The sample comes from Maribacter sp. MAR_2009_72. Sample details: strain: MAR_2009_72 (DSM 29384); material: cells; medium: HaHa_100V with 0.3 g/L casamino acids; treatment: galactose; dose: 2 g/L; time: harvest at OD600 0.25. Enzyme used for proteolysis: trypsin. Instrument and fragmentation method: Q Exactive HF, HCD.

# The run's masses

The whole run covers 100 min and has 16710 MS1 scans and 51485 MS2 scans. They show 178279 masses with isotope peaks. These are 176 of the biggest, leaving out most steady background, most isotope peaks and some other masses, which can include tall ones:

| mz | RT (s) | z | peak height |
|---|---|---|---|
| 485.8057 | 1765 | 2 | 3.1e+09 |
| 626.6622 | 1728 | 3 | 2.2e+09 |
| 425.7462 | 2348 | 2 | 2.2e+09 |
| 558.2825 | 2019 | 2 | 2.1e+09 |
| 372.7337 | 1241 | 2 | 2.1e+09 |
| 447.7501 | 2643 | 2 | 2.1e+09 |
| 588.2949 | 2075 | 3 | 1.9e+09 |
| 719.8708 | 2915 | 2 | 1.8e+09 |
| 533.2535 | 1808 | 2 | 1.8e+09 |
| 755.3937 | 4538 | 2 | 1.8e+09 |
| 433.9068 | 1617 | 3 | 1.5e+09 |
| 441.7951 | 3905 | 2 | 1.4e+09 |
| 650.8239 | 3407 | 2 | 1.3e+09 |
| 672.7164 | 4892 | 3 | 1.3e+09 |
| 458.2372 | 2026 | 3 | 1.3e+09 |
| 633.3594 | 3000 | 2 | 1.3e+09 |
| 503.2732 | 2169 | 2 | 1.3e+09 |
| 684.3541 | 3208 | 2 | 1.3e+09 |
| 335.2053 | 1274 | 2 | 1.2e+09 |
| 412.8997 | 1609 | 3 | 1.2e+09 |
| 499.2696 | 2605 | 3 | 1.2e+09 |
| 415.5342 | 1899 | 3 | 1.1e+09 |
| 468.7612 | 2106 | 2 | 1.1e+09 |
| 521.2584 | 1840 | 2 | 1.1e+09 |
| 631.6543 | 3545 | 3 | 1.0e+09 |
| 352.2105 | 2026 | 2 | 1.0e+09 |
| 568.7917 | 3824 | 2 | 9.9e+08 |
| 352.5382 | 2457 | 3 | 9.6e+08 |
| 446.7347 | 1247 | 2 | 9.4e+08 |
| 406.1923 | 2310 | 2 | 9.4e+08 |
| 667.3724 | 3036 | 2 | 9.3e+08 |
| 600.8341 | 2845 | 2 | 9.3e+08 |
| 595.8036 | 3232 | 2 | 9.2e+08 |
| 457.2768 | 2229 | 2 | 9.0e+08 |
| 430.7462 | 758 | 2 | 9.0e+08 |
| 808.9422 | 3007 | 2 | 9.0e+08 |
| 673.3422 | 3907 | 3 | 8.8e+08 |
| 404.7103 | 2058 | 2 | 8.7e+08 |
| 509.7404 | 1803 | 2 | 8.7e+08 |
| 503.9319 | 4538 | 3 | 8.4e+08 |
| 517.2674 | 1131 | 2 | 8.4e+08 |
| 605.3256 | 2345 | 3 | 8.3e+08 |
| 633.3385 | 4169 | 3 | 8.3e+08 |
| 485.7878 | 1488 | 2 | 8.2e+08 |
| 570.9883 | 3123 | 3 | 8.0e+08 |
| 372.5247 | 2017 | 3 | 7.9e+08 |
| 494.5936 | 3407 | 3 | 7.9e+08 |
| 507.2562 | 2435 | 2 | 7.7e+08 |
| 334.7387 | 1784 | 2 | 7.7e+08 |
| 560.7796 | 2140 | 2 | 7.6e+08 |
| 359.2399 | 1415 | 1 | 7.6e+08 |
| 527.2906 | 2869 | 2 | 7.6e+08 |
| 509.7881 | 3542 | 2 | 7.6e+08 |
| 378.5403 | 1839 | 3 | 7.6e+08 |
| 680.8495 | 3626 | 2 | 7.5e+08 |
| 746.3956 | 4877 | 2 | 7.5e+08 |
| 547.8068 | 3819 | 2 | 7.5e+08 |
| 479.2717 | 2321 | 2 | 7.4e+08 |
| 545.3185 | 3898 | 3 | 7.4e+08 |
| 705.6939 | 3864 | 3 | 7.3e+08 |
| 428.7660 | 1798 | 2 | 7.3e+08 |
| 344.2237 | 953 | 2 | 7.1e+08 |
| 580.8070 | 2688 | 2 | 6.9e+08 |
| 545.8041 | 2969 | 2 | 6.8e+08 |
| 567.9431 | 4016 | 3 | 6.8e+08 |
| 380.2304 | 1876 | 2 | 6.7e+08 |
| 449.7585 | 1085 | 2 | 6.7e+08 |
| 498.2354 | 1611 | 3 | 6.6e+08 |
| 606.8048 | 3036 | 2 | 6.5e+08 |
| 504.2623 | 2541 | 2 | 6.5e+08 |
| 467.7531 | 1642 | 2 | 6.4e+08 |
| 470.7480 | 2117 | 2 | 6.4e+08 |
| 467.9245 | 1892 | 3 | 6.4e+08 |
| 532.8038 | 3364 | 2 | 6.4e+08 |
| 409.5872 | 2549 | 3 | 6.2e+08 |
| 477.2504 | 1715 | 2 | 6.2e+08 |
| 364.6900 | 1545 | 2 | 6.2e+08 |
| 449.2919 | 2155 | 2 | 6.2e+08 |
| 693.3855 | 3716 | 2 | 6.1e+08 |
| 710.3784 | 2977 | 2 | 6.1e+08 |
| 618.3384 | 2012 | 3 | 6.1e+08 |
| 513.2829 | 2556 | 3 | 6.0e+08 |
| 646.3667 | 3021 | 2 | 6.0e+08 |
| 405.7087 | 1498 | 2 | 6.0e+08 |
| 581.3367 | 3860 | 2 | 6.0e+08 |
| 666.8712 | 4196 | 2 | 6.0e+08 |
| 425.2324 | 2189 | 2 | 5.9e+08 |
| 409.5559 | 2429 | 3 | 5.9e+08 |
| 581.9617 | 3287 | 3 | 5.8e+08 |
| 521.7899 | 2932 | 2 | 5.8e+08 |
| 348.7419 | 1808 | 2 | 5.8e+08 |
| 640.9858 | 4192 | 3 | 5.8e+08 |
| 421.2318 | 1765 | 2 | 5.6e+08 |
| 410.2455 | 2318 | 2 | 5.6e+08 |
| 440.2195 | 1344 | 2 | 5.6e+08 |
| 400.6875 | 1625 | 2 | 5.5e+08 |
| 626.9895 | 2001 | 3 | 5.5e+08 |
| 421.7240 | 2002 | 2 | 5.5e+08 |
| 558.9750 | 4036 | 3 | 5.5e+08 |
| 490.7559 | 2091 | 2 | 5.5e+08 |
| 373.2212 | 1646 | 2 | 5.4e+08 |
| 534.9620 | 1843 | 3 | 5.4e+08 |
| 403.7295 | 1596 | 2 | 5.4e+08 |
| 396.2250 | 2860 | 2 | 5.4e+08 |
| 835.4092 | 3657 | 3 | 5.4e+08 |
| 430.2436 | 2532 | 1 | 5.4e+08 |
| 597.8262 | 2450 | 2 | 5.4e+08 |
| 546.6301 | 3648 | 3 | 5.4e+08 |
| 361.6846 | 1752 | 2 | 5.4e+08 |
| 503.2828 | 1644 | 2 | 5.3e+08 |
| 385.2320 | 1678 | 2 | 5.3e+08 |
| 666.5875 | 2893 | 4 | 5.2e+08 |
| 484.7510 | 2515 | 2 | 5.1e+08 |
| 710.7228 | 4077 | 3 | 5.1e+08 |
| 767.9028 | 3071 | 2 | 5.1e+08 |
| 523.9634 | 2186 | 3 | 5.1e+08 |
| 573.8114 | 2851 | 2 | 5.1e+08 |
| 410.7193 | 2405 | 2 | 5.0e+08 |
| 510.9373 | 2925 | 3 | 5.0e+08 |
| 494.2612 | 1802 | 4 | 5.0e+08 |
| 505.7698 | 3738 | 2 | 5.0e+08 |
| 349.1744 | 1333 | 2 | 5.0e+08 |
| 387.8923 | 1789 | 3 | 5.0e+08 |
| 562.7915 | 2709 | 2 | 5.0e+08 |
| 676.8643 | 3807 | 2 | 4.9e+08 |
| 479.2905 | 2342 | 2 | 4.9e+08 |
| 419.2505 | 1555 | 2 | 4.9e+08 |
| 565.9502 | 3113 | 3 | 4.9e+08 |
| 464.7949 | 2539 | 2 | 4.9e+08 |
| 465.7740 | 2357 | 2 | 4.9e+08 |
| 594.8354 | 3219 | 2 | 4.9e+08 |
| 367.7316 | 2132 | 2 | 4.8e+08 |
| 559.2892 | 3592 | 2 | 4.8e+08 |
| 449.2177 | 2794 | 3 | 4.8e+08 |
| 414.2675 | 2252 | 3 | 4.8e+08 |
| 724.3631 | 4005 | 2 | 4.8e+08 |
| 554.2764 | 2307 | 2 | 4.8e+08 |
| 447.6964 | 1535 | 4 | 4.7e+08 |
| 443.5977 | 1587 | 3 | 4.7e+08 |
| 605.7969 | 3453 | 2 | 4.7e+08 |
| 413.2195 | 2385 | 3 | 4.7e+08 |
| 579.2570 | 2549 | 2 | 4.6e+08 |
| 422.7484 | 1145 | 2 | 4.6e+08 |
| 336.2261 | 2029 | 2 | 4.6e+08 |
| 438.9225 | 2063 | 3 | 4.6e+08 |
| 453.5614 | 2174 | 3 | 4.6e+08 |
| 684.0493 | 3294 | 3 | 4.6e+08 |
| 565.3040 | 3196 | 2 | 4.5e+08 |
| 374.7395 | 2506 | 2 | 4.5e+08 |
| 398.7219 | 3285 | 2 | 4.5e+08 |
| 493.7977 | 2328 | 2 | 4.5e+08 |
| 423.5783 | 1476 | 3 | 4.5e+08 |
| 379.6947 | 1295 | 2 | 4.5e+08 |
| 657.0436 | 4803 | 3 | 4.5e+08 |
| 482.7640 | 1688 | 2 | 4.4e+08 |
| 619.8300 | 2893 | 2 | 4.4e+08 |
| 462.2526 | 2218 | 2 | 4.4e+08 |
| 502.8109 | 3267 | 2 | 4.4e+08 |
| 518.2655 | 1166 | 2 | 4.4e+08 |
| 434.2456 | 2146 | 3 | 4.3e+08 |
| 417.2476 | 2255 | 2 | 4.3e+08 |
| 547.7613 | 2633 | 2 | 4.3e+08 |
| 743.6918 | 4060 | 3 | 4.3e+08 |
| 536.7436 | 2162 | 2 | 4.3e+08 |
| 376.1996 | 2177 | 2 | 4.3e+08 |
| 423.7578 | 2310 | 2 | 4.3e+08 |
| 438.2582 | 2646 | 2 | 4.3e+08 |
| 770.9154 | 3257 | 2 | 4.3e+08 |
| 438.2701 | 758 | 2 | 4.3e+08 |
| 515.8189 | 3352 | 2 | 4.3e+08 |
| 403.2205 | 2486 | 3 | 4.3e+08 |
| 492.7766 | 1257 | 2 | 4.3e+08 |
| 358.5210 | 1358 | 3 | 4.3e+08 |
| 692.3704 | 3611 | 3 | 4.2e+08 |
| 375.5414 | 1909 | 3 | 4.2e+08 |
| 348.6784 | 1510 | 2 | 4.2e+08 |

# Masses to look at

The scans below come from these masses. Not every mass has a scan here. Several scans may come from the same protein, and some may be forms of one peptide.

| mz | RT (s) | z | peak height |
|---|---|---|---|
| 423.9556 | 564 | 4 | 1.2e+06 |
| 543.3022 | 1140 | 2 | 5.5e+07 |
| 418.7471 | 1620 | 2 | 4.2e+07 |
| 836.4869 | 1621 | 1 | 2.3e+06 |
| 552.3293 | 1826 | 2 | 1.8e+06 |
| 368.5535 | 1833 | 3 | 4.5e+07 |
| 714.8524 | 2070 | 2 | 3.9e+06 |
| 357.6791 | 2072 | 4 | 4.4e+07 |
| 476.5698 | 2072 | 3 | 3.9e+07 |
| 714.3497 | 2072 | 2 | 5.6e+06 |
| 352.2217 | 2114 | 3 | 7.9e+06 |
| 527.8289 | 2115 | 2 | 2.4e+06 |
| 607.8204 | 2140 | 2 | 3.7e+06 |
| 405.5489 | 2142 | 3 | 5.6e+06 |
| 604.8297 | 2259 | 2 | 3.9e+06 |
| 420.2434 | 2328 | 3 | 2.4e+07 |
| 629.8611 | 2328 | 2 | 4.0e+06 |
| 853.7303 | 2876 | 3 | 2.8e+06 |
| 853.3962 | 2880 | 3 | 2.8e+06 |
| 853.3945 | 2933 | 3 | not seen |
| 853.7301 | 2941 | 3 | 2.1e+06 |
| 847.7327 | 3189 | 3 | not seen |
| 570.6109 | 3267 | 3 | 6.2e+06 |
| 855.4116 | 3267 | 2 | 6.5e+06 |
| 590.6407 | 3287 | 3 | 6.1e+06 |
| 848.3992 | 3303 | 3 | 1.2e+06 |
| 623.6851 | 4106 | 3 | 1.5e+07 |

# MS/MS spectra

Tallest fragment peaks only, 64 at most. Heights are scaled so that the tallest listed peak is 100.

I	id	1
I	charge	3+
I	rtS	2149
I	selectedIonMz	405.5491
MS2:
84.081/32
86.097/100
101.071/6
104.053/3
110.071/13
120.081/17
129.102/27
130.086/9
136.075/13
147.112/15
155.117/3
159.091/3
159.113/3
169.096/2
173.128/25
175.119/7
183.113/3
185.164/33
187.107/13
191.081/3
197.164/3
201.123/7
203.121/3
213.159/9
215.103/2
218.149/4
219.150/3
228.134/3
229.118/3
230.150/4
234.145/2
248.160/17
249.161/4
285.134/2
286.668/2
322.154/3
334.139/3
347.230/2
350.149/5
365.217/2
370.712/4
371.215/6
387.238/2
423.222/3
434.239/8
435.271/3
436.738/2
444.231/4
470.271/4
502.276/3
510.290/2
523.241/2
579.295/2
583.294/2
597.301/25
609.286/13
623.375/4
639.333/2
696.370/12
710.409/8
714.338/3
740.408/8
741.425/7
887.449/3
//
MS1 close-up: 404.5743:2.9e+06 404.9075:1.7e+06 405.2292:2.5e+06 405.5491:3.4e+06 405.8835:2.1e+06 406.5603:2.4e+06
Possible peptides:
* LDVFTHHFAK | 99%
Labelled peaks:
  84.081 imm K-NH3
  86.097 imm L/I
  110.071 imm H
  120.081 imm F
  129.102 y1-H2O
  130.086 y1-NH3
  147.112 y1
  183.113 y3^2+
  201.123 a2
  218.149 y2
  229.118 b2
  365.217 y3
  444.231 y7^2+
  502.276 y4
  523.241 internal FTHH
  639.333 y5
  887.449 y7

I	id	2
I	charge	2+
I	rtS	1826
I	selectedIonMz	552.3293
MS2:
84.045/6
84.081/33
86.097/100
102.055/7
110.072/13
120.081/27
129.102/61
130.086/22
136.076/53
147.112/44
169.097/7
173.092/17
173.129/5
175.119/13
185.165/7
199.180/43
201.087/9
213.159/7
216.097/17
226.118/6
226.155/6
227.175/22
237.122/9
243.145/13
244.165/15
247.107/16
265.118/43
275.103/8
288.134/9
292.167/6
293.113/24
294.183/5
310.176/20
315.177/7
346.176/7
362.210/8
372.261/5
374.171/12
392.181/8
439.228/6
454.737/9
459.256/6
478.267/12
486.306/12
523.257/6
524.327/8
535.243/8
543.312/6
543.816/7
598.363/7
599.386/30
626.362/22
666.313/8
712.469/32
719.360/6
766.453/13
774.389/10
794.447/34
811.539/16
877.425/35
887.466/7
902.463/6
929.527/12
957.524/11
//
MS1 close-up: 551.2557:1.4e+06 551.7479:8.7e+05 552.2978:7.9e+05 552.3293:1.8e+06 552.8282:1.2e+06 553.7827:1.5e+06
Possible peptides:
* EYVLLNKPK | 99%
Labelled peaks:
  84.045 imm E-H2O
  84.081 imm K-NH3
  86.097 imm L/I
  102.055 a1
  129.102 y1-H2O
  130.086 y1-NH3
  136.076 imm Y
  147.112 y1
  185.165 internal VL-CO
  199.180 internal LL-CO
  213.159 internal VL
  226.155 y2-H2O
  227.175 internal LL
  243.145 internal NK
  244.165 y2
  265.118 a2
  275.103 b2-H2O
  293.113 b2
  372.261 y3
  374.171 b3-H2O
  392.181 b3
  486.306 y4
  543.816 precursor-NH3^2+
  599.386 y5
  712.469 y6
  811.539 y7

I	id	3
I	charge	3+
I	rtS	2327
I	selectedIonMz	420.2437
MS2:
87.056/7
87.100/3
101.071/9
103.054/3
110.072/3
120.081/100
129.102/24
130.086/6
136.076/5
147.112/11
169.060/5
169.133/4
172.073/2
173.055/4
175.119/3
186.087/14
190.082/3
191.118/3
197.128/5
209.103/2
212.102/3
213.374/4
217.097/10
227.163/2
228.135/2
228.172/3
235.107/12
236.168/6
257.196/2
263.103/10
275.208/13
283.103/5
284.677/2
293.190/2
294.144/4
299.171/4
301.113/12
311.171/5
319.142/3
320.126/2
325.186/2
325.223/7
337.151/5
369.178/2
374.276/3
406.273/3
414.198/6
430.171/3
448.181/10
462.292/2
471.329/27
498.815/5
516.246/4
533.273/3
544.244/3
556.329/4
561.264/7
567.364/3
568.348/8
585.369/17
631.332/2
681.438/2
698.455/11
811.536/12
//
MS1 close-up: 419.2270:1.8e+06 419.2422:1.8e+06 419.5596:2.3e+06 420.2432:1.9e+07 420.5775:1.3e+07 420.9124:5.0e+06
Possible peptides:
* FDGQLLNPVKK | 99%
Labelled peaks:
  87.056 imm N
  101.071 imm Q
  120.081 imm F
  129.102 y1-H2O
  130.086 y1-NH3
  147.112 y1
  169.133 internal PV-CO
  173.055 internal DG
  186.087 internal GQ
  197.128 internal PV
  212.102 internal NP
  228.135 internal LN
  228.172 internal VK
  235.107 a2
  236.168 y4^2+
  257.196 y2-H2O
  263.103 b2
  275.208 y2
  284.677 y5-NH3^2+
  293.190 y5^2+
  299.171 internal GQL
  301.113 internal DGQ
  311.171 internal NPV
  320.126 b3
  325.186 internal LNP
  325.223 internal PVK
  374.276 y3
  406.273 y7^2+
  414.198 internal DGQL
  430.171 b4-H2O
  448.181 b4
  471.329 y4
  498.815 y9^2+
  533.273 a5
  544.244 b5-NH3
  556.329 y10^2+
  561.264 b5
  568.348 y5-NH3
  585.369 y5
  681.438 y6-NH3
  698.455 y6
  811.536 y7

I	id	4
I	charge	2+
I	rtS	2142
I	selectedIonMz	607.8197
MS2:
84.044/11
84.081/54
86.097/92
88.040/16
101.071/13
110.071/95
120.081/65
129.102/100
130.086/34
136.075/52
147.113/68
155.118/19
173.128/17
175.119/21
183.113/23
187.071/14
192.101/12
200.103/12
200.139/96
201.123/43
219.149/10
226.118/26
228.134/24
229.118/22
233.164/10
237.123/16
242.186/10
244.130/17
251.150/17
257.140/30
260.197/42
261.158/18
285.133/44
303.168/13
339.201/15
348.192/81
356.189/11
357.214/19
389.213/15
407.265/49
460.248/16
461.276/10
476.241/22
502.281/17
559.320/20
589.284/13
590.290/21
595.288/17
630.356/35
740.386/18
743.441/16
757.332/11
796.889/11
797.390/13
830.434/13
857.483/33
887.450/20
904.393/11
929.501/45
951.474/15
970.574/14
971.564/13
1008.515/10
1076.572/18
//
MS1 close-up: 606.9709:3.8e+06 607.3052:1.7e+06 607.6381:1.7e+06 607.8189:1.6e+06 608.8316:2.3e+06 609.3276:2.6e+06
The same neutral mass as scan 1, in a different charge state and at about the same time. Shared peaks include scan 1's b2, y1, y4 and y7.
Possible peptides:
* LDVFTHHFAK | 99%
Labelled peaks:
  84.081 imm K-NH3
  86.097 imm L/I
  88.040 imm D
  110.071 imm H
  120.081 imm F
  129.102 y1-H2O
  130.086 y1-NH3
  147.113 y1
  200.139 y2-H2O
  201.123 a2
  229.118 b2
  348.192 y3-NH3
  502.281 y4
  740.386 y6
  887.450 y7

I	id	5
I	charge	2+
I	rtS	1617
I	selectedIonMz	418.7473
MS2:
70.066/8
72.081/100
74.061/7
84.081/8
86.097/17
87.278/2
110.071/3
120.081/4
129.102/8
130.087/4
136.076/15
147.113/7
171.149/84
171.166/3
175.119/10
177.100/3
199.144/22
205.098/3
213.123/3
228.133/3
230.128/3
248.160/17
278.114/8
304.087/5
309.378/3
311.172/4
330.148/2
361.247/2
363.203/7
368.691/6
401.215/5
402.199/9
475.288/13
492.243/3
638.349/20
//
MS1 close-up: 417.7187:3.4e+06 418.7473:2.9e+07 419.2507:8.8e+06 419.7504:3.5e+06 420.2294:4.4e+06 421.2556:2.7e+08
Possible peptides:
* VVYGGLTK | 98%
Labelled peaks:
  72.081 imm V
  74.061 imm T
  84.081 imm K-NH3
  86.097 imm L/I
  129.102 y1-H2O
  130.087 y1-NH3
  136.076 imm Y
  147.113 y1
  171.149 a2
  199.144 b2
  228.133 internal GGL
  248.160 y2
  278.114 internal YGG
  361.247 y3
  401.215 b4-H2O
  475.288 y5
  638.349 y6

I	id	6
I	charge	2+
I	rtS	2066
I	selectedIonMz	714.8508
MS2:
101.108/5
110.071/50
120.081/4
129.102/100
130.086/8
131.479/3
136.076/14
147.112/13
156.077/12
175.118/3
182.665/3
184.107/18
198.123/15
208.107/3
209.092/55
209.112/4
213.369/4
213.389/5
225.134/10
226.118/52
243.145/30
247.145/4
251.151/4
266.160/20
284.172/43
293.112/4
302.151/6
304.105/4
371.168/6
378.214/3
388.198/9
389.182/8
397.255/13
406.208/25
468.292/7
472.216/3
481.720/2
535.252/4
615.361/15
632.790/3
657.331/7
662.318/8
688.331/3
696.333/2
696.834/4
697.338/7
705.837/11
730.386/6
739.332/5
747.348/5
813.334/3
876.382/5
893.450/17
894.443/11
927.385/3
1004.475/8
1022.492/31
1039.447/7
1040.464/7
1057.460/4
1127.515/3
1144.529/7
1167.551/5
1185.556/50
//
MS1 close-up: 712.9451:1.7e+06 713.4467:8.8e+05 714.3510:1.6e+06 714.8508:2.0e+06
Possible peptides:
* NKYEYDFALHK picked at isotope +1 | 99%
Labelled peaks:
  101.108 imm K
  110.071 imm H
  120.081 imm F
  129.102 y1-H2O
  130.086 y1-NH3
  136.076 imm Y
  147.112 y1
  225.134 b2-H2O
  226.118 b2-NH3
  243.145 b2
  251.151 internal LH
  266.160 y2-H2O
  284.172 y2
  293.112 internal YE
  378.214 a3
  388.198 b3-H2O
  389.182 b3-NH3
  397.255 y3
  406.208 b3
  468.292 y4
  535.252 b4
  615.361 y5
  632.790 b10-NH3^2+
  657.331 y10^2+
  705.837 precursor-NH3^2+
  730.386 y6
  813.334 b6
  893.450 y7
  1004.475 y8-H2O
  1022.492 y8
  1144.529 b9
  1167.551 y9-H2O
  1185.556 y9

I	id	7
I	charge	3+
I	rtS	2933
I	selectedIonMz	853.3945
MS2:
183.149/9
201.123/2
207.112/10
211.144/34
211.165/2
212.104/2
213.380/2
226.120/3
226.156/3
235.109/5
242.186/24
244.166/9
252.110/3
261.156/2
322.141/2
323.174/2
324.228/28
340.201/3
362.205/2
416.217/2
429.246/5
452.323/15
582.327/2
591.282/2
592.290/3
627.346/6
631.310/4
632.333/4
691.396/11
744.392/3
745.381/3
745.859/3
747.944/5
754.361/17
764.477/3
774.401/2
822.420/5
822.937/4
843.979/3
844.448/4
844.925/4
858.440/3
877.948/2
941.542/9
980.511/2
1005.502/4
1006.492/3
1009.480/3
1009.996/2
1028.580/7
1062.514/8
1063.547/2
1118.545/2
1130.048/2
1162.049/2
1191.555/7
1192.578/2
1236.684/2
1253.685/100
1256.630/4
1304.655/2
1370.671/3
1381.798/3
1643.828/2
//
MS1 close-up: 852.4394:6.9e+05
Possible peptides:
* YASAM[Oxidation]NMEPNKLEGFNLSDNAPK picked at isotope +1 | 80%
* YASAMNM[Oxidation]EPNKLEGFNLSDNAPK picked at isotope +1 | 15%
Labelled peaks, taking the likeliest candidate:
  207.112 a2
  226.156 y2-H2O
  235.109 b2
  244.166 y2
  322.141 b3
  429.246 y4
  631.310 y6
  744.392 y7
  822.420 y15^2+
  858.440 y8
  877.948 y16-H2O^2+
  1005.502 y9
  1009.480 y18^2+
  1062.514 y10
  1130.048 y21-CH4SO^2+
  1162.049 y21^2+
  1191.555 y11
  1304.655 y12
  1643.828 y15

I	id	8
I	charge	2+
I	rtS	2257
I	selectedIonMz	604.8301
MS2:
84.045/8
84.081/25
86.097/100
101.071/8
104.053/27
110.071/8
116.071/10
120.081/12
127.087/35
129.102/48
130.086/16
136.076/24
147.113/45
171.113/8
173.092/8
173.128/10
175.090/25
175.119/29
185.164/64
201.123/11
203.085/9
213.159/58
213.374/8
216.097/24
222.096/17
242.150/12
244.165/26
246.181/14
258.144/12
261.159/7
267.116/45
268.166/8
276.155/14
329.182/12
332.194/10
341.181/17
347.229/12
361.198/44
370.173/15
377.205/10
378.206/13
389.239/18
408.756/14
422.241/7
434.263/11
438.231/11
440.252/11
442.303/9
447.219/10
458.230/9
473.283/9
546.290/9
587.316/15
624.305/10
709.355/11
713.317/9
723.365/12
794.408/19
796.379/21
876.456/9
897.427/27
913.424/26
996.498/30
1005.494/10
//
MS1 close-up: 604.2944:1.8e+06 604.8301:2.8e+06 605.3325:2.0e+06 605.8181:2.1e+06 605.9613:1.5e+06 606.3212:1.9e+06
Possible peptides:
* IVVTSYVDNAK | 99%
Labelled peaks:
  84.081 imm K-NH3
  86.097 imm L/I
  129.102 y1-H2O
  130.086 y1-NH3
  136.076 imm Y
  147.113 y1
  185.164 a2
  201.123 y2-NH3
  213.159 b2
  332.194 y3
  447.219 y4
  546.290 y5
  709.355 y6
  796.379 y7
  897.427 y8
  996.498 y9

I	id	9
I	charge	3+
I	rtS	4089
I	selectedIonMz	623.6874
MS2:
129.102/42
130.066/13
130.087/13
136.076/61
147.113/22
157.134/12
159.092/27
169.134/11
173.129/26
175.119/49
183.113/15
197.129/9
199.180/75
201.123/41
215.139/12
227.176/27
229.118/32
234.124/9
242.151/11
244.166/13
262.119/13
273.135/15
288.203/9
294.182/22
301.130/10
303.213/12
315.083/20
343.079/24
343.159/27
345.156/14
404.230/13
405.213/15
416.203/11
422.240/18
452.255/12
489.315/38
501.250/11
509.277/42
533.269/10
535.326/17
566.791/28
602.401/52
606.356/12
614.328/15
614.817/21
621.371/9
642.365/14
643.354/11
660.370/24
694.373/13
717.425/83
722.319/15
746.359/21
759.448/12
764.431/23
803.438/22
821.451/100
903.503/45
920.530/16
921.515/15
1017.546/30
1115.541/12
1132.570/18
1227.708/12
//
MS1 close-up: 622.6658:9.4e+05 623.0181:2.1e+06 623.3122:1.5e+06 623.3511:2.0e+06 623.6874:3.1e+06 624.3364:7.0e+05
Possible peptides: unknown

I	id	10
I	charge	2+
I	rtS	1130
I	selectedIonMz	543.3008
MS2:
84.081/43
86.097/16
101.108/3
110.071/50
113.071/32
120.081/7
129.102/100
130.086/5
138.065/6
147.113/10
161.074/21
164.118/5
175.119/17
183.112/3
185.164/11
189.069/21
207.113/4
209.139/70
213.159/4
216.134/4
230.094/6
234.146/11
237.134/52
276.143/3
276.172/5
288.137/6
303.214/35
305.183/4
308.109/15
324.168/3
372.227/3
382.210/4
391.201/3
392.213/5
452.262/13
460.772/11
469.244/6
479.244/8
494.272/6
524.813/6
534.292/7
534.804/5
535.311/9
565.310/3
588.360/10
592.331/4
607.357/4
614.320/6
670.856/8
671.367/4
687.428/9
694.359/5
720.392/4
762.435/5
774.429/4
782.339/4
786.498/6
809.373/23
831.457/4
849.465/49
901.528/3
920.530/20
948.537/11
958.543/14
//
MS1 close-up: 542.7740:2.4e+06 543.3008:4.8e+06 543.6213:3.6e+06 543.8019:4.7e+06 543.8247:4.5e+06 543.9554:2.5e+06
Possible peptides:
* HVSGLISSASK | 99%
Labelled peaks:
  84.081 imm K-NH3
  86.097 imm L/I
  101.108 imm K
  110.071 imm H
  129.102 y1-H2O
  130.086 y1-NH3
  147.113 y1
  209.139 a2
  216.134 y2-H2O
  234.146 y2
  237.134 b2
  305.183 y3
  324.168 b3
  382.210 b8-H2O^2+
  392.213 y4
  479.244 y5
  494.272 b5
  534.292 precursor-H2O^2+
  592.331 y6
  607.357 b6
  762.435 y8
  831.457 y9-H2O
  849.465 y9
  948.537 y10
Probably co-isolated: KGDVVWVKR, charge 2, m/z 543.82; its peaks: y1 175.119, y2 303.214, y4 588.360, y5 687.428, y6 786.498, y7 901.528, y8 958.543

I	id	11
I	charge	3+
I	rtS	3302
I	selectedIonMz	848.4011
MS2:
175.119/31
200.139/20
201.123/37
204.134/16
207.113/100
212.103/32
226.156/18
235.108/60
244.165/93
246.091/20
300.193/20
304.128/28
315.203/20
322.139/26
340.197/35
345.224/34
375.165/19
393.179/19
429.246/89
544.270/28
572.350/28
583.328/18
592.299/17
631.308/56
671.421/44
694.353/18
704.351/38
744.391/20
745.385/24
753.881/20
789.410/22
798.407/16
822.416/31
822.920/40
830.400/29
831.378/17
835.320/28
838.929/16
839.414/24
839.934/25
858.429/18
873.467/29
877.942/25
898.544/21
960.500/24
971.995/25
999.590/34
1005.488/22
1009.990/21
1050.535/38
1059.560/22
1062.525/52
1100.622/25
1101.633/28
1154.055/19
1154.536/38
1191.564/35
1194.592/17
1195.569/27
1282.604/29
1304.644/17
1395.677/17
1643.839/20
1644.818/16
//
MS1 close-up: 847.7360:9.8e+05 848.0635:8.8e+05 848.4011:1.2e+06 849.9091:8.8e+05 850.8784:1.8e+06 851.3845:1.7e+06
Possible peptides:
* YASAMNMEPN[Deamidated]KLEGFNLSDNAPK picked at isotope +1 | 45%
* YASAMNMEPNKLEGFNLSDNAPK picked at isotope +2 | 30%
* YASAMN[Deamidated]MEPNKLEGFNLSDNAPK picked at isotope +1 | 15%
Labelled peaks, taking the likeliest candidate:
  201.123 internal LS
  207.113 a2
  226.156 y2-H2O
  235.108 b2
  244.165 y2
  246.091 internal MN
  304.128 b3-H2O
  315.203 y3
  322.139 b3
  375.165 b4-H2O
  393.179 b4
  429.246 y4
  544.270 y5
  631.308 y6
  744.391 y7
  822.920 y15^2+
  858.429 y8
  1005.488 y9
  1009.990 y18^2+
  1062.525 y10
  1154.536 y21^2+
  1191.564 y11
  1304.644 y12
  1644.818 y15

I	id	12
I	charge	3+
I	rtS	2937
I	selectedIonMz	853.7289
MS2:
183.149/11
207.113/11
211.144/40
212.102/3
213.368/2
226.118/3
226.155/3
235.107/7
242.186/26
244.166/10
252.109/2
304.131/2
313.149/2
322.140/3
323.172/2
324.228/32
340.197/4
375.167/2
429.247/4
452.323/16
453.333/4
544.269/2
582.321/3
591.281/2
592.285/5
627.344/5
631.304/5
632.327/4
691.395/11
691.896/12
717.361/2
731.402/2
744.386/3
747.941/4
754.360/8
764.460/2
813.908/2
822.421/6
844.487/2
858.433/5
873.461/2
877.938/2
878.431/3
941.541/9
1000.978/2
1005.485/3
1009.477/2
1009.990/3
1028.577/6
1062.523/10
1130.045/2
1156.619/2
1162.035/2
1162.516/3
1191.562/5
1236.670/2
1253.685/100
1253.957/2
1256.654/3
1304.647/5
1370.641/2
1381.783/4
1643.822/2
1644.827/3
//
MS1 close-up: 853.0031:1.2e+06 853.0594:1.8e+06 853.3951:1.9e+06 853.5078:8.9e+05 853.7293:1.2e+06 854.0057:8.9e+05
Possible peptides:
* YASAM[Oxidation]NMEPNKLEGFNLSDNAPK picked at isotope +2 | 80%
* YASAMNM[Oxidation]EPNKLEGFNLSDNAPK picked at isotope +2 | 20%
Labelled peaks, taking the likeliest candidate:
  207.113 a2
  226.155 y2-H2O
  235.107 b2
  244.166 y2
  304.131 b3-H2O
  322.140 b3
  340.197 internal PNK
  375.167 b4-H2O
  429.247 y4
  544.269 y5
  582.321 internal PNKLE
  631.304 y6
  744.386 y7
  813.908 y15-NH3^2+
  822.421 y15^2+
  858.433 y8
  877.938 y16-H2O^2+
  878.431 y16-NH3^2+
  1000.978 y18-NH3^2+
  1005.485 y9
  1009.477 y18^2+
  1062.523 y10
  1130.045 y21-CH4SO^2+
  1162.035 y21^2+
  1191.562 y11
  1304.647 y12
  1643.822 y15
  1644.827 y15 iso1

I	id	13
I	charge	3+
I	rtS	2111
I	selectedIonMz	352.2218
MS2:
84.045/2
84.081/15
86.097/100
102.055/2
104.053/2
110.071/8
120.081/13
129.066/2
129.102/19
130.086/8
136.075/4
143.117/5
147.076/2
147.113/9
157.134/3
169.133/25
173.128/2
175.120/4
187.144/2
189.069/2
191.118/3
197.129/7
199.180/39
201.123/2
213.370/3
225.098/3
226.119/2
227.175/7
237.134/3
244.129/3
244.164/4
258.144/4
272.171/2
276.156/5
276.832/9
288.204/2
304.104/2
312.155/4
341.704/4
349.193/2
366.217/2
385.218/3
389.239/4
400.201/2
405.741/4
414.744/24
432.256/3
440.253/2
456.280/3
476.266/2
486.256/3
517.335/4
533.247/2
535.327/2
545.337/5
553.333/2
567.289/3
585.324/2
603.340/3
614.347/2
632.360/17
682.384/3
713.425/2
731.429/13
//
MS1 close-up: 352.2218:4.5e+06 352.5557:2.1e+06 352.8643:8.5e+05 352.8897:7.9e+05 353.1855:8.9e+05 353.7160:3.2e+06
Possible peptides:
* LLPVDKLEK | 99%
Labelled peaks:
  84.045 imm E-H2O
  84.081 imm K-NH3
  86.097 imm L/I
  102.055 imm E
  129.102 y1-H2O
  130.086 y1-NH3
  147.113 y1
  169.133 internal PV-CO
  197.129 internal PV
  199.180 a2
  227.175 b2
  244.129 internal DK
  258.144 y2-H2O
  276.156 y2
  276.832 y7^3+
  312.155 internal PVD
  366.217 y6^2+
  389.239 y3
  405.741 y7-H2O^2+
  414.744 y7^2+
  440.253 internal PVDK
  456.280 internal VDKL
  486.256 internal DKLE
  517.335 y4
  553.333 internal PVDKL
  614.347 y5-H2O
  632.360 y5
  713.425 y6-H2O
  731.429 y6

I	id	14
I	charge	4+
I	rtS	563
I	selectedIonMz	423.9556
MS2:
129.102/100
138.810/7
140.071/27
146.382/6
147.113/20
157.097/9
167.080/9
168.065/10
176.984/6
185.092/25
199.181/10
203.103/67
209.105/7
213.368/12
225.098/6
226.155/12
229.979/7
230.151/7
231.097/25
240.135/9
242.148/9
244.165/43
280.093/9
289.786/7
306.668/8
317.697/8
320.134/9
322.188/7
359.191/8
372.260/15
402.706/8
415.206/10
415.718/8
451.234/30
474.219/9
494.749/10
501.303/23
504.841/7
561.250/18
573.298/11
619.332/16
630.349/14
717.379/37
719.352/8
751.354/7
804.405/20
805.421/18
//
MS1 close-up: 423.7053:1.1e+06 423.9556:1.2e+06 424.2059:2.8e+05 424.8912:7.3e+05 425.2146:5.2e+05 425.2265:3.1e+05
Possible peptides:
* TETKEDSPSSEEKPK picked at isotope +1 | 99%
Labelled peaks:
  129.102 y1-H2O
  147.113 y1
  157.097 internal SP-CO
  167.080 internal SP-H2O
  185.092 internal SP
  203.103 a2
  226.155 y2-H2O
  230.151 internal TK
  231.097 b2
  242.148 y4-H2O^2+
  244.165 y2
  306.668 y5-H2O^2+
  359.191 y6^2+
  372.260 y3
  402.706 y7^2+
  451.234 y8^2+
  474.219 internal TKED
  494.749 y9^2+
  501.303 y4
  630.349 y5
  717.379 y6
  804.405 y7

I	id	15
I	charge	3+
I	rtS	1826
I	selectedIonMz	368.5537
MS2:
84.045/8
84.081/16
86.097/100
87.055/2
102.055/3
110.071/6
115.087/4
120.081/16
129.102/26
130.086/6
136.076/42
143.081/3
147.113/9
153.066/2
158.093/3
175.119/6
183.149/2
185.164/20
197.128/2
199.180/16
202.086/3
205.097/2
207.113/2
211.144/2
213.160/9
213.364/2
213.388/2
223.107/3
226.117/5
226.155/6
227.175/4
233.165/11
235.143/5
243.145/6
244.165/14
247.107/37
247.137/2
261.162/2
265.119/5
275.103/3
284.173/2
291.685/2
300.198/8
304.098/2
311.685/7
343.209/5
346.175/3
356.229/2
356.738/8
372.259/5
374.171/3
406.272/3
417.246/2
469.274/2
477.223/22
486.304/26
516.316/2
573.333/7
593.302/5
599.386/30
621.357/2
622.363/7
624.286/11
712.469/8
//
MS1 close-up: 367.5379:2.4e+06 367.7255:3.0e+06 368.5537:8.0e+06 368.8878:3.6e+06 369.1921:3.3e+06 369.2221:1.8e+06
The same neutral mass as scan 2, at another charge and at about the same time. The peaks in common include that scan's y1, y2, y3, y4, y5 and y6.
Possible peptides:
* EYVLLNKPK | 99%
Labelled peaks:
  84.045 imm E-H2O
  84.081 imm K-NH3
  86.097 imm L/I
  87.055 imm N
  102.055 a1
  129.102 y1-H2O
  130.086 y1-NH3
  136.076 imm Y
  147.113 y1
  185.164 internal VL-CO
  199.180 internal LL-CO
  213.160 internal VL
  226.155 y2-H2O
  227.175 internal LL
  235.143 y4-NH3^2+
  243.145 internal NK
  244.165 y2
  265.119 a2
  275.103 b2-H2O
  291.685 y5-NH3^2+
  300.198 y5^2+
  356.229 internal LNK
  356.738 y6^2+
  372.259 y3
  374.171 b3-H2O
  406.272 y7^2+
  469.274 y4-NH3
  486.304 y4
  599.386 y5
  712.469 y6

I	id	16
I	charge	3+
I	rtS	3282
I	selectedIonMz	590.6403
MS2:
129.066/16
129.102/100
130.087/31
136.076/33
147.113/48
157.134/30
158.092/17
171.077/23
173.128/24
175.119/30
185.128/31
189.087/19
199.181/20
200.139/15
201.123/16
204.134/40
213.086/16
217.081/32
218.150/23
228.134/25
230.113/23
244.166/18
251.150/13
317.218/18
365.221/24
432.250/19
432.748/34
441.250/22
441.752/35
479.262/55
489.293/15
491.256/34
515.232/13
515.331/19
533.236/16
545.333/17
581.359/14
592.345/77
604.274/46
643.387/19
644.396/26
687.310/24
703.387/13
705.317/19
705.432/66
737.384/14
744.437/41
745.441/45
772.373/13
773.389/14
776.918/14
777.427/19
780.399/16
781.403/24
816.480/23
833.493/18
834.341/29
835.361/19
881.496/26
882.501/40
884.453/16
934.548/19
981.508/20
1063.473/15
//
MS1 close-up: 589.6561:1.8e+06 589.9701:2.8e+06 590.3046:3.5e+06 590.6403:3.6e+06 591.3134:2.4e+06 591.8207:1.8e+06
Possible peptides: unassigned

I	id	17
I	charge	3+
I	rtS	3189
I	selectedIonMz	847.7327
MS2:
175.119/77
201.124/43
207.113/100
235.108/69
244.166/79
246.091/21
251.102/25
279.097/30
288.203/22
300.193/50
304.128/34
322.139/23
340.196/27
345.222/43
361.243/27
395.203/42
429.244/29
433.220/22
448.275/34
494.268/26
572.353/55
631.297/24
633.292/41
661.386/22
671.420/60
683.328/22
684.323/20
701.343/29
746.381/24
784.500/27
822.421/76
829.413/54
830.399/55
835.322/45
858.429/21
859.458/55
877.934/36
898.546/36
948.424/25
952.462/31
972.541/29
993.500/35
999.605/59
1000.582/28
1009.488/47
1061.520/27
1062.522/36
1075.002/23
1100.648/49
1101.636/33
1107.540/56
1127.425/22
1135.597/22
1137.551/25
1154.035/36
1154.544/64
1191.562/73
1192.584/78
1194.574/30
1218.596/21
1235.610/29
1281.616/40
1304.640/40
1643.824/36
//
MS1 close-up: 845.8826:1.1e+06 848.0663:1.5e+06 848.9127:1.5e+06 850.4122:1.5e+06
Possible peptides:
* YASAMNMEPNKLEGFNLSDNAPK | 99%
Labelled peaks:
  207.113 a2
  235.108 b2
  244.166 y2
  304.128 b3-H2O
  322.139 b3
  340.196 internal PNK
  429.244 y4
  631.297 y6
  822.421 y15^2+
  858.429 y8
  877.934 y16-H2O^2+
  952.462 y17^2+
  1009.488 y18^2+
  1062.522 y10
  1075.002 y19^2+
  1154.035 y21^2+
  1154.544 y21^2+ iso1
  1191.562 y11
  1304.640 y12
  1643.824 y15

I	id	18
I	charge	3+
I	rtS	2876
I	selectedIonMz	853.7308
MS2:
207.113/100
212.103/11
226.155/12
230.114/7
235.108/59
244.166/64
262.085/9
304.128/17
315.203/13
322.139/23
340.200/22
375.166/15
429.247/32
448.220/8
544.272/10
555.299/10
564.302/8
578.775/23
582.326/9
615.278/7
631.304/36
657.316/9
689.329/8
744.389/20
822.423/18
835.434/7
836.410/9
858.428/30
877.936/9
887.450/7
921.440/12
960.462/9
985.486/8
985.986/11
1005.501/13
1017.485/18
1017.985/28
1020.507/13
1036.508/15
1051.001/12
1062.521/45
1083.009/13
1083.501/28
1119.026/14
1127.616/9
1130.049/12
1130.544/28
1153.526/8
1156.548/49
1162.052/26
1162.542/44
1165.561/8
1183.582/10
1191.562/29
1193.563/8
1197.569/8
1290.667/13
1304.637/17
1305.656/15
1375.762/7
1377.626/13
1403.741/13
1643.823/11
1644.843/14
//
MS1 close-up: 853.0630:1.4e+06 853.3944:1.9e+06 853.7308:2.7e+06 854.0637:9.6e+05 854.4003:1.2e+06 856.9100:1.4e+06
Possible peptides:
* YASAMNM[Oxidation]EPNKLEGFNLSDNAPK picked at isotope +2 | 95%
Labelled peaks:
  207.113 a2
  212.103 internal PN
  226.155 y2-H2O
  230.114 internal ASA
  235.108 b2
  244.166 y2
  262.085 internal NM[Oxidation]
  304.128 b3-H2O
  315.203 y3
  322.139 b3
  340.200 internal PNK
  375.166 b4-H2O
  429.247 y4
  544.272 y5
  582.326 internal PNKLE
  631.304 y6
  744.389 y7
  822.423 y15^2+
  858.428 y8
  877.936 y16-H2O^2+
  960.462 y17^2+
  985.486 y18-CH4SO^2+
  985.986 y18-CH4SO^2+ iso1
  1005.501 y9
  1017.485 y18^2+
  1017.985 y18^2+ iso1
  1051.001 y19-CH4SO^2+
  1062.521 y10
  1083.009 y19^2+
  1083.501 y19^2+ iso1
  1153.526 y21-NH3^2+
  1165.561 y22-CH4SO^2+
  1191.562 y11
  1197.569 y22^2+
  1304.637 y12
  1643.823 y15

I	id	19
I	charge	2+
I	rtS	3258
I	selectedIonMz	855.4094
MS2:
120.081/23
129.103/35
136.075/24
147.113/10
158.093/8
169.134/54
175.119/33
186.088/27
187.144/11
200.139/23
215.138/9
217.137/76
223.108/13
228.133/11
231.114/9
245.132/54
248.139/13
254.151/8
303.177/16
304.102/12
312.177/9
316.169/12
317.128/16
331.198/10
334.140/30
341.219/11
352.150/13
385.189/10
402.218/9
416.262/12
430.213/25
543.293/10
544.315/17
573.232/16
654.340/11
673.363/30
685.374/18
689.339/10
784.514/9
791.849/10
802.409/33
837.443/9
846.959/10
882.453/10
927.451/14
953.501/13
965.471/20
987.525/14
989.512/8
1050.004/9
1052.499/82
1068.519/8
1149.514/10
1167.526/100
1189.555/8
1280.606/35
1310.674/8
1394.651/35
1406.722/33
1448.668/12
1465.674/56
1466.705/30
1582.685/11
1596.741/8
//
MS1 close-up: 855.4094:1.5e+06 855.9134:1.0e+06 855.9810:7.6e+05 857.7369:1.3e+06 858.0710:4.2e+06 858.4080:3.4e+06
Possible peptides:
* IMANLDSYEEQLQR | 99%
Labelled peaks:
  136.075 imm Y
  158.093 y1-NH3
  175.119 y1
  186.088 internal AN
  200.139 internal NL-CO
  217.137 a2
  228.133 internal NL
  245.132 b2
  303.177 y2
  316.169 b3
  317.128 internal MAN
  402.218 a4
  416.262 y3
  430.213 b4
  543.293 b5
  544.315 y4
  673.363 y5
  802.409 y6
  965.471 y7
  1052.499 y8
  1149.514 y9-H2O
  1167.526 y9
  1280.606 y10
  1394.651 y11
  1448.668 y12-NH3
  1465.674 y12
  1596.741 y13

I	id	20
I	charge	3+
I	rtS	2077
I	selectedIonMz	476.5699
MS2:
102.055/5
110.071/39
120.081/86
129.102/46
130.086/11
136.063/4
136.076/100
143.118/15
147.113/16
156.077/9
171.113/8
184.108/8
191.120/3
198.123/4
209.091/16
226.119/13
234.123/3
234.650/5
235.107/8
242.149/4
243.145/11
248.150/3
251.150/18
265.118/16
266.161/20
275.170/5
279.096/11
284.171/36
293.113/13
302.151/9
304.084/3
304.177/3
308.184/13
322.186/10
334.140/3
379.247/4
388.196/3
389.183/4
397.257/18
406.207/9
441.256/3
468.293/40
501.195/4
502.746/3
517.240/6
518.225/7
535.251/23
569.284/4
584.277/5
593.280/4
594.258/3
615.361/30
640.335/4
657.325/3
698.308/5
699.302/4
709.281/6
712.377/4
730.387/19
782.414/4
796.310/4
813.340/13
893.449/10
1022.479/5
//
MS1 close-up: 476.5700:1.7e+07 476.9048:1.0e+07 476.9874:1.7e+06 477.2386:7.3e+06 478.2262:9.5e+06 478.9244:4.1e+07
Possible peptides:
* NKYEYDFALHK | 99%
Labelled peaks:
  102.055 imm E
  110.071 imm H
  120.081 imm F
  129.102 y1-H2O
  130.086 y1-NH3
  136.076 imm Y
  147.113 y1
  226.119 b2-NH3
  234.650 y4^2+
  243.145 b2
  251.150 internal LH
  265.118 internal YE-CO
  266.161 y2-H2O
  279.096 internal YD
  284.171 y2
  293.113 internal YE
  308.184 y5^2+
  322.186 internal ALH
  334.140 internal DFA
  379.247 y3-H2O
  388.196 b3-H2O
  389.183 b3-NH3
  397.257 y3
  406.207 b3
  468.293 y4
  502.746 y8-H2O^2+
  517.240 b4-H2O
  518.225 b4-NH3
  535.251 b4
  584.277 y9-H2O^2+
  593.280 y9^2+
  615.361 y5
  657.325 y10^2+
  698.308 b5
  712.377 y6-H2O
  730.387 y6
  796.310 b6-NH3
  813.340 b6
  893.449 y7

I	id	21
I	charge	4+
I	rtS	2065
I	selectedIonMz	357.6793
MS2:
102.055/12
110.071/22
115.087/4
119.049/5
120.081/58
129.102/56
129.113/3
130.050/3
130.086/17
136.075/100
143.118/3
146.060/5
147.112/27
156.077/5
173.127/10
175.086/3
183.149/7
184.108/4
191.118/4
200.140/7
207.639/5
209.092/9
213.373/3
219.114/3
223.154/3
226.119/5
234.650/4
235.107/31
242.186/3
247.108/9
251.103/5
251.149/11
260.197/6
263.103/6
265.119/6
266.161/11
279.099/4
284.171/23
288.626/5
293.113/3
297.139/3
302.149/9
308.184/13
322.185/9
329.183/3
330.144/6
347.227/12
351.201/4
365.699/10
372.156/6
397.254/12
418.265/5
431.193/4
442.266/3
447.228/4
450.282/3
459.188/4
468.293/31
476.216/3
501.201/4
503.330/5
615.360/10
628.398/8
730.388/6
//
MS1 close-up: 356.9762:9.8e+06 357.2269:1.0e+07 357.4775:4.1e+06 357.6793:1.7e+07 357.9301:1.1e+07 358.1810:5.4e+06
Same neutral mass as scan 20, in a different charge state and at about the same time. Shared peaks include that scan's y1, y2, y3, y4, y4^2+, y5, y5^2+ and y6.
Possible peptides:
* NKYEYDFALHK | 99%
Labelled peaks:
  102.055 imm E
  110.071 imm H
  120.081 imm F
  129.102 y1-H2O
  130.086 y1-NH3
  136.075 imm Y
  147.112 y1
  191.118 internal FA-CO
  219.114 internal FA
  223.154 internal LH-CO
  226.119 b2-NH3
  234.650 y4^2+
  235.107 internal DF-CO
  251.103 internal YD-CO
  251.149 internal LH
  263.103 internal DF
  265.119 internal YE-CO
  266.161 y2-H2O
  279.099 internal YD
  284.171 y2
  293.113 internal YE
  308.184 y5^2+
  322.185 internal ALH
  365.699 y6^2+
  397.254 y3
  447.228 y7^2+
  450.282 y4-H2O
  468.293 y4
  615.360 y5
  730.388 y6
Probably co-isolated: AKELNLKPLASIK, charge 4, m/z 356.98; its peaks: b2 200.140, y2 260.197, b3 329.183, y3 347.227, y4 418.265, b4 442.266, y6 628.398

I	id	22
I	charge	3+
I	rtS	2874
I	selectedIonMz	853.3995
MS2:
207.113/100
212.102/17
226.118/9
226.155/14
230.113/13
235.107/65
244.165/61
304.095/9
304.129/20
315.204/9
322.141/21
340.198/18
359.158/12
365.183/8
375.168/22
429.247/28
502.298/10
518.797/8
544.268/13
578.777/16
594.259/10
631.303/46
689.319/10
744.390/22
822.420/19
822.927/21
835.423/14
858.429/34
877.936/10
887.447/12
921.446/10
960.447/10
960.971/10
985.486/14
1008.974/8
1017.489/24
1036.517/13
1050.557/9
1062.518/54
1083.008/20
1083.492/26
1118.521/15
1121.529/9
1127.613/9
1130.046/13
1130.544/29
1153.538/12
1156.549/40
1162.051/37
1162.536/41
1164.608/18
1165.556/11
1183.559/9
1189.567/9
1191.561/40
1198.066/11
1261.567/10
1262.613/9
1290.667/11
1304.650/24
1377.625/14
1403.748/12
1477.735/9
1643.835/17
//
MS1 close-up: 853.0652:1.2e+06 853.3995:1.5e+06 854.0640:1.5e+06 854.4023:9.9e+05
Possible peptides:
* YASAMNM[Oxidation]EPNKLEGFNLSDNAPK picked at isotope +1 | 95%
Labelled peaks:
  207.113 a2
  212.102 internal PN
  226.155 y2-H2O
  230.113 internal ASA
  235.107 b2
  244.165 y2
  304.129 b3-H2O
  315.204 y3
  322.141 b3
  340.198 internal PNK
  375.168 b4-H2O
  429.247 y4
  544.268 y5
  631.303 y6
  744.390 y7
  822.420 y15^2+
  822.927 y15^2+ iso1
  858.429 y8
  877.936 y16-H2O^2+
  960.447 y17^2+
  985.486 y18-CH4SO^2+
  1008.974 y18-NH3^2+
  1017.489 y18^2+
  1062.518 y10
  1083.008 y19^2+
  1118.521 y20^2+
  1153.538 y21-NH3^2+
  1162.051 y21^2+
  1191.561 y11
  1304.650 y12
  1643.835 y15

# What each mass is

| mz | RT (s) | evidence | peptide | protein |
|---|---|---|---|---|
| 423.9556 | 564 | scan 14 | TETKEDSPSSEEKPK picked at isotope +1 | - |
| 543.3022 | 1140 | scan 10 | HVSGLISSASK | 23S rRNA pseudouridine2605 synthase (A0A1H4K1U4) |
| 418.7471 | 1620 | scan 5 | VVYGGLTK | 23S rRNA pseudouridine2605 synthase (A0A1H4K1U4) |
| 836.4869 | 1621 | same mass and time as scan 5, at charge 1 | VVYGGLTK | 23S rRNA pseudouridine2605 synthase (A0A1H4K1U4) |
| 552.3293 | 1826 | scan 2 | EYVLLNKPK | 23S rRNA pseudouridine2605 synthase (A0A1H4K1U4) |
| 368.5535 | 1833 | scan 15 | EYVLLNKPK | 23S rRNA pseudouridine2605 synthase (A0A1H4K1U4) |
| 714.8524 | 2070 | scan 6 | NKYEYDFALHK picked at isotope +1 | - |
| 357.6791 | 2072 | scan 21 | NKYEYDFALHK | - |
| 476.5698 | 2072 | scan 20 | NKYEYDFALHK | - |
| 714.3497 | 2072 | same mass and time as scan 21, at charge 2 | NKYEYDFALHK | - |
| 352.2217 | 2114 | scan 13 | LLPVDKLEK | 23S rRNA pseudouridine2605 synthase (A0A1H4K1U4) |
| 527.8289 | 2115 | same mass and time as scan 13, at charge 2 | LLPVDKLEK | 23S rRNA pseudouridine2605 synthase (A0A1H4K1U4) |
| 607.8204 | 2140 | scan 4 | LDVFTHHFAK | - |
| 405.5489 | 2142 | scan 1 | LDVFTHHFAK | - |
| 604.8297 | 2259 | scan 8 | IVVTSYVDNAK | - |
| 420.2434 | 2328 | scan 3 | FDGQLLNPVKK | a variant or close relative of 23S rRNA pseudouridine2605 synthase (A0A1H4K1U4) |
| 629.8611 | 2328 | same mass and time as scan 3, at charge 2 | FDGQLLNPVKK | a variant or close relative of 23S rRNA pseudouridine2605 synthase (A0A1H4K1U4) |
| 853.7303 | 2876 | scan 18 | YASAMNM[Oxidation]EPNKLEGFNLSDNAPK picked at isotope +2 | - |
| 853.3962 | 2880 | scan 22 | YASAMNM[Oxidation]EPNKLEGFNLSDNAPK picked at isotope +1 | - |
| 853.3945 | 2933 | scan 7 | YASAM[Oxidation]NMEPNKLEGFNLSDNAPK picked at isotope +1 (site uncertain) | - |
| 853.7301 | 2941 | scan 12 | YASAM[Oxidation]NMEPNKLEGFNLSDNAPK picked at isotope +2 (site uncertain) | - |
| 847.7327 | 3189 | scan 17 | YASAMNMEPNKLEGFNLSDNAPK | - |
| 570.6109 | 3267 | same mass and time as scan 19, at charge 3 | IMANLDSYEEQLQR | - |
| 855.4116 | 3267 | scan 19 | IMANLDSYEEQLQR | - |
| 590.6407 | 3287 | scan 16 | not assigned | - |
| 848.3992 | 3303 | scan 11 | YASAMNMEPN[Deamidated]KLEGFNLSDNAPK picked at isotope +1 (uncertain) | - |
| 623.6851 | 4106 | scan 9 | not assigned | - |

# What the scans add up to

- Scans 2, 3, 5, 10, 13 and 15: 5 peptides of 23S rRNA pseudouridine2605 synthase (SAMN05192540_0709, A0A1H4K1U4, Maribacter dokdonensis) or of its close relatives.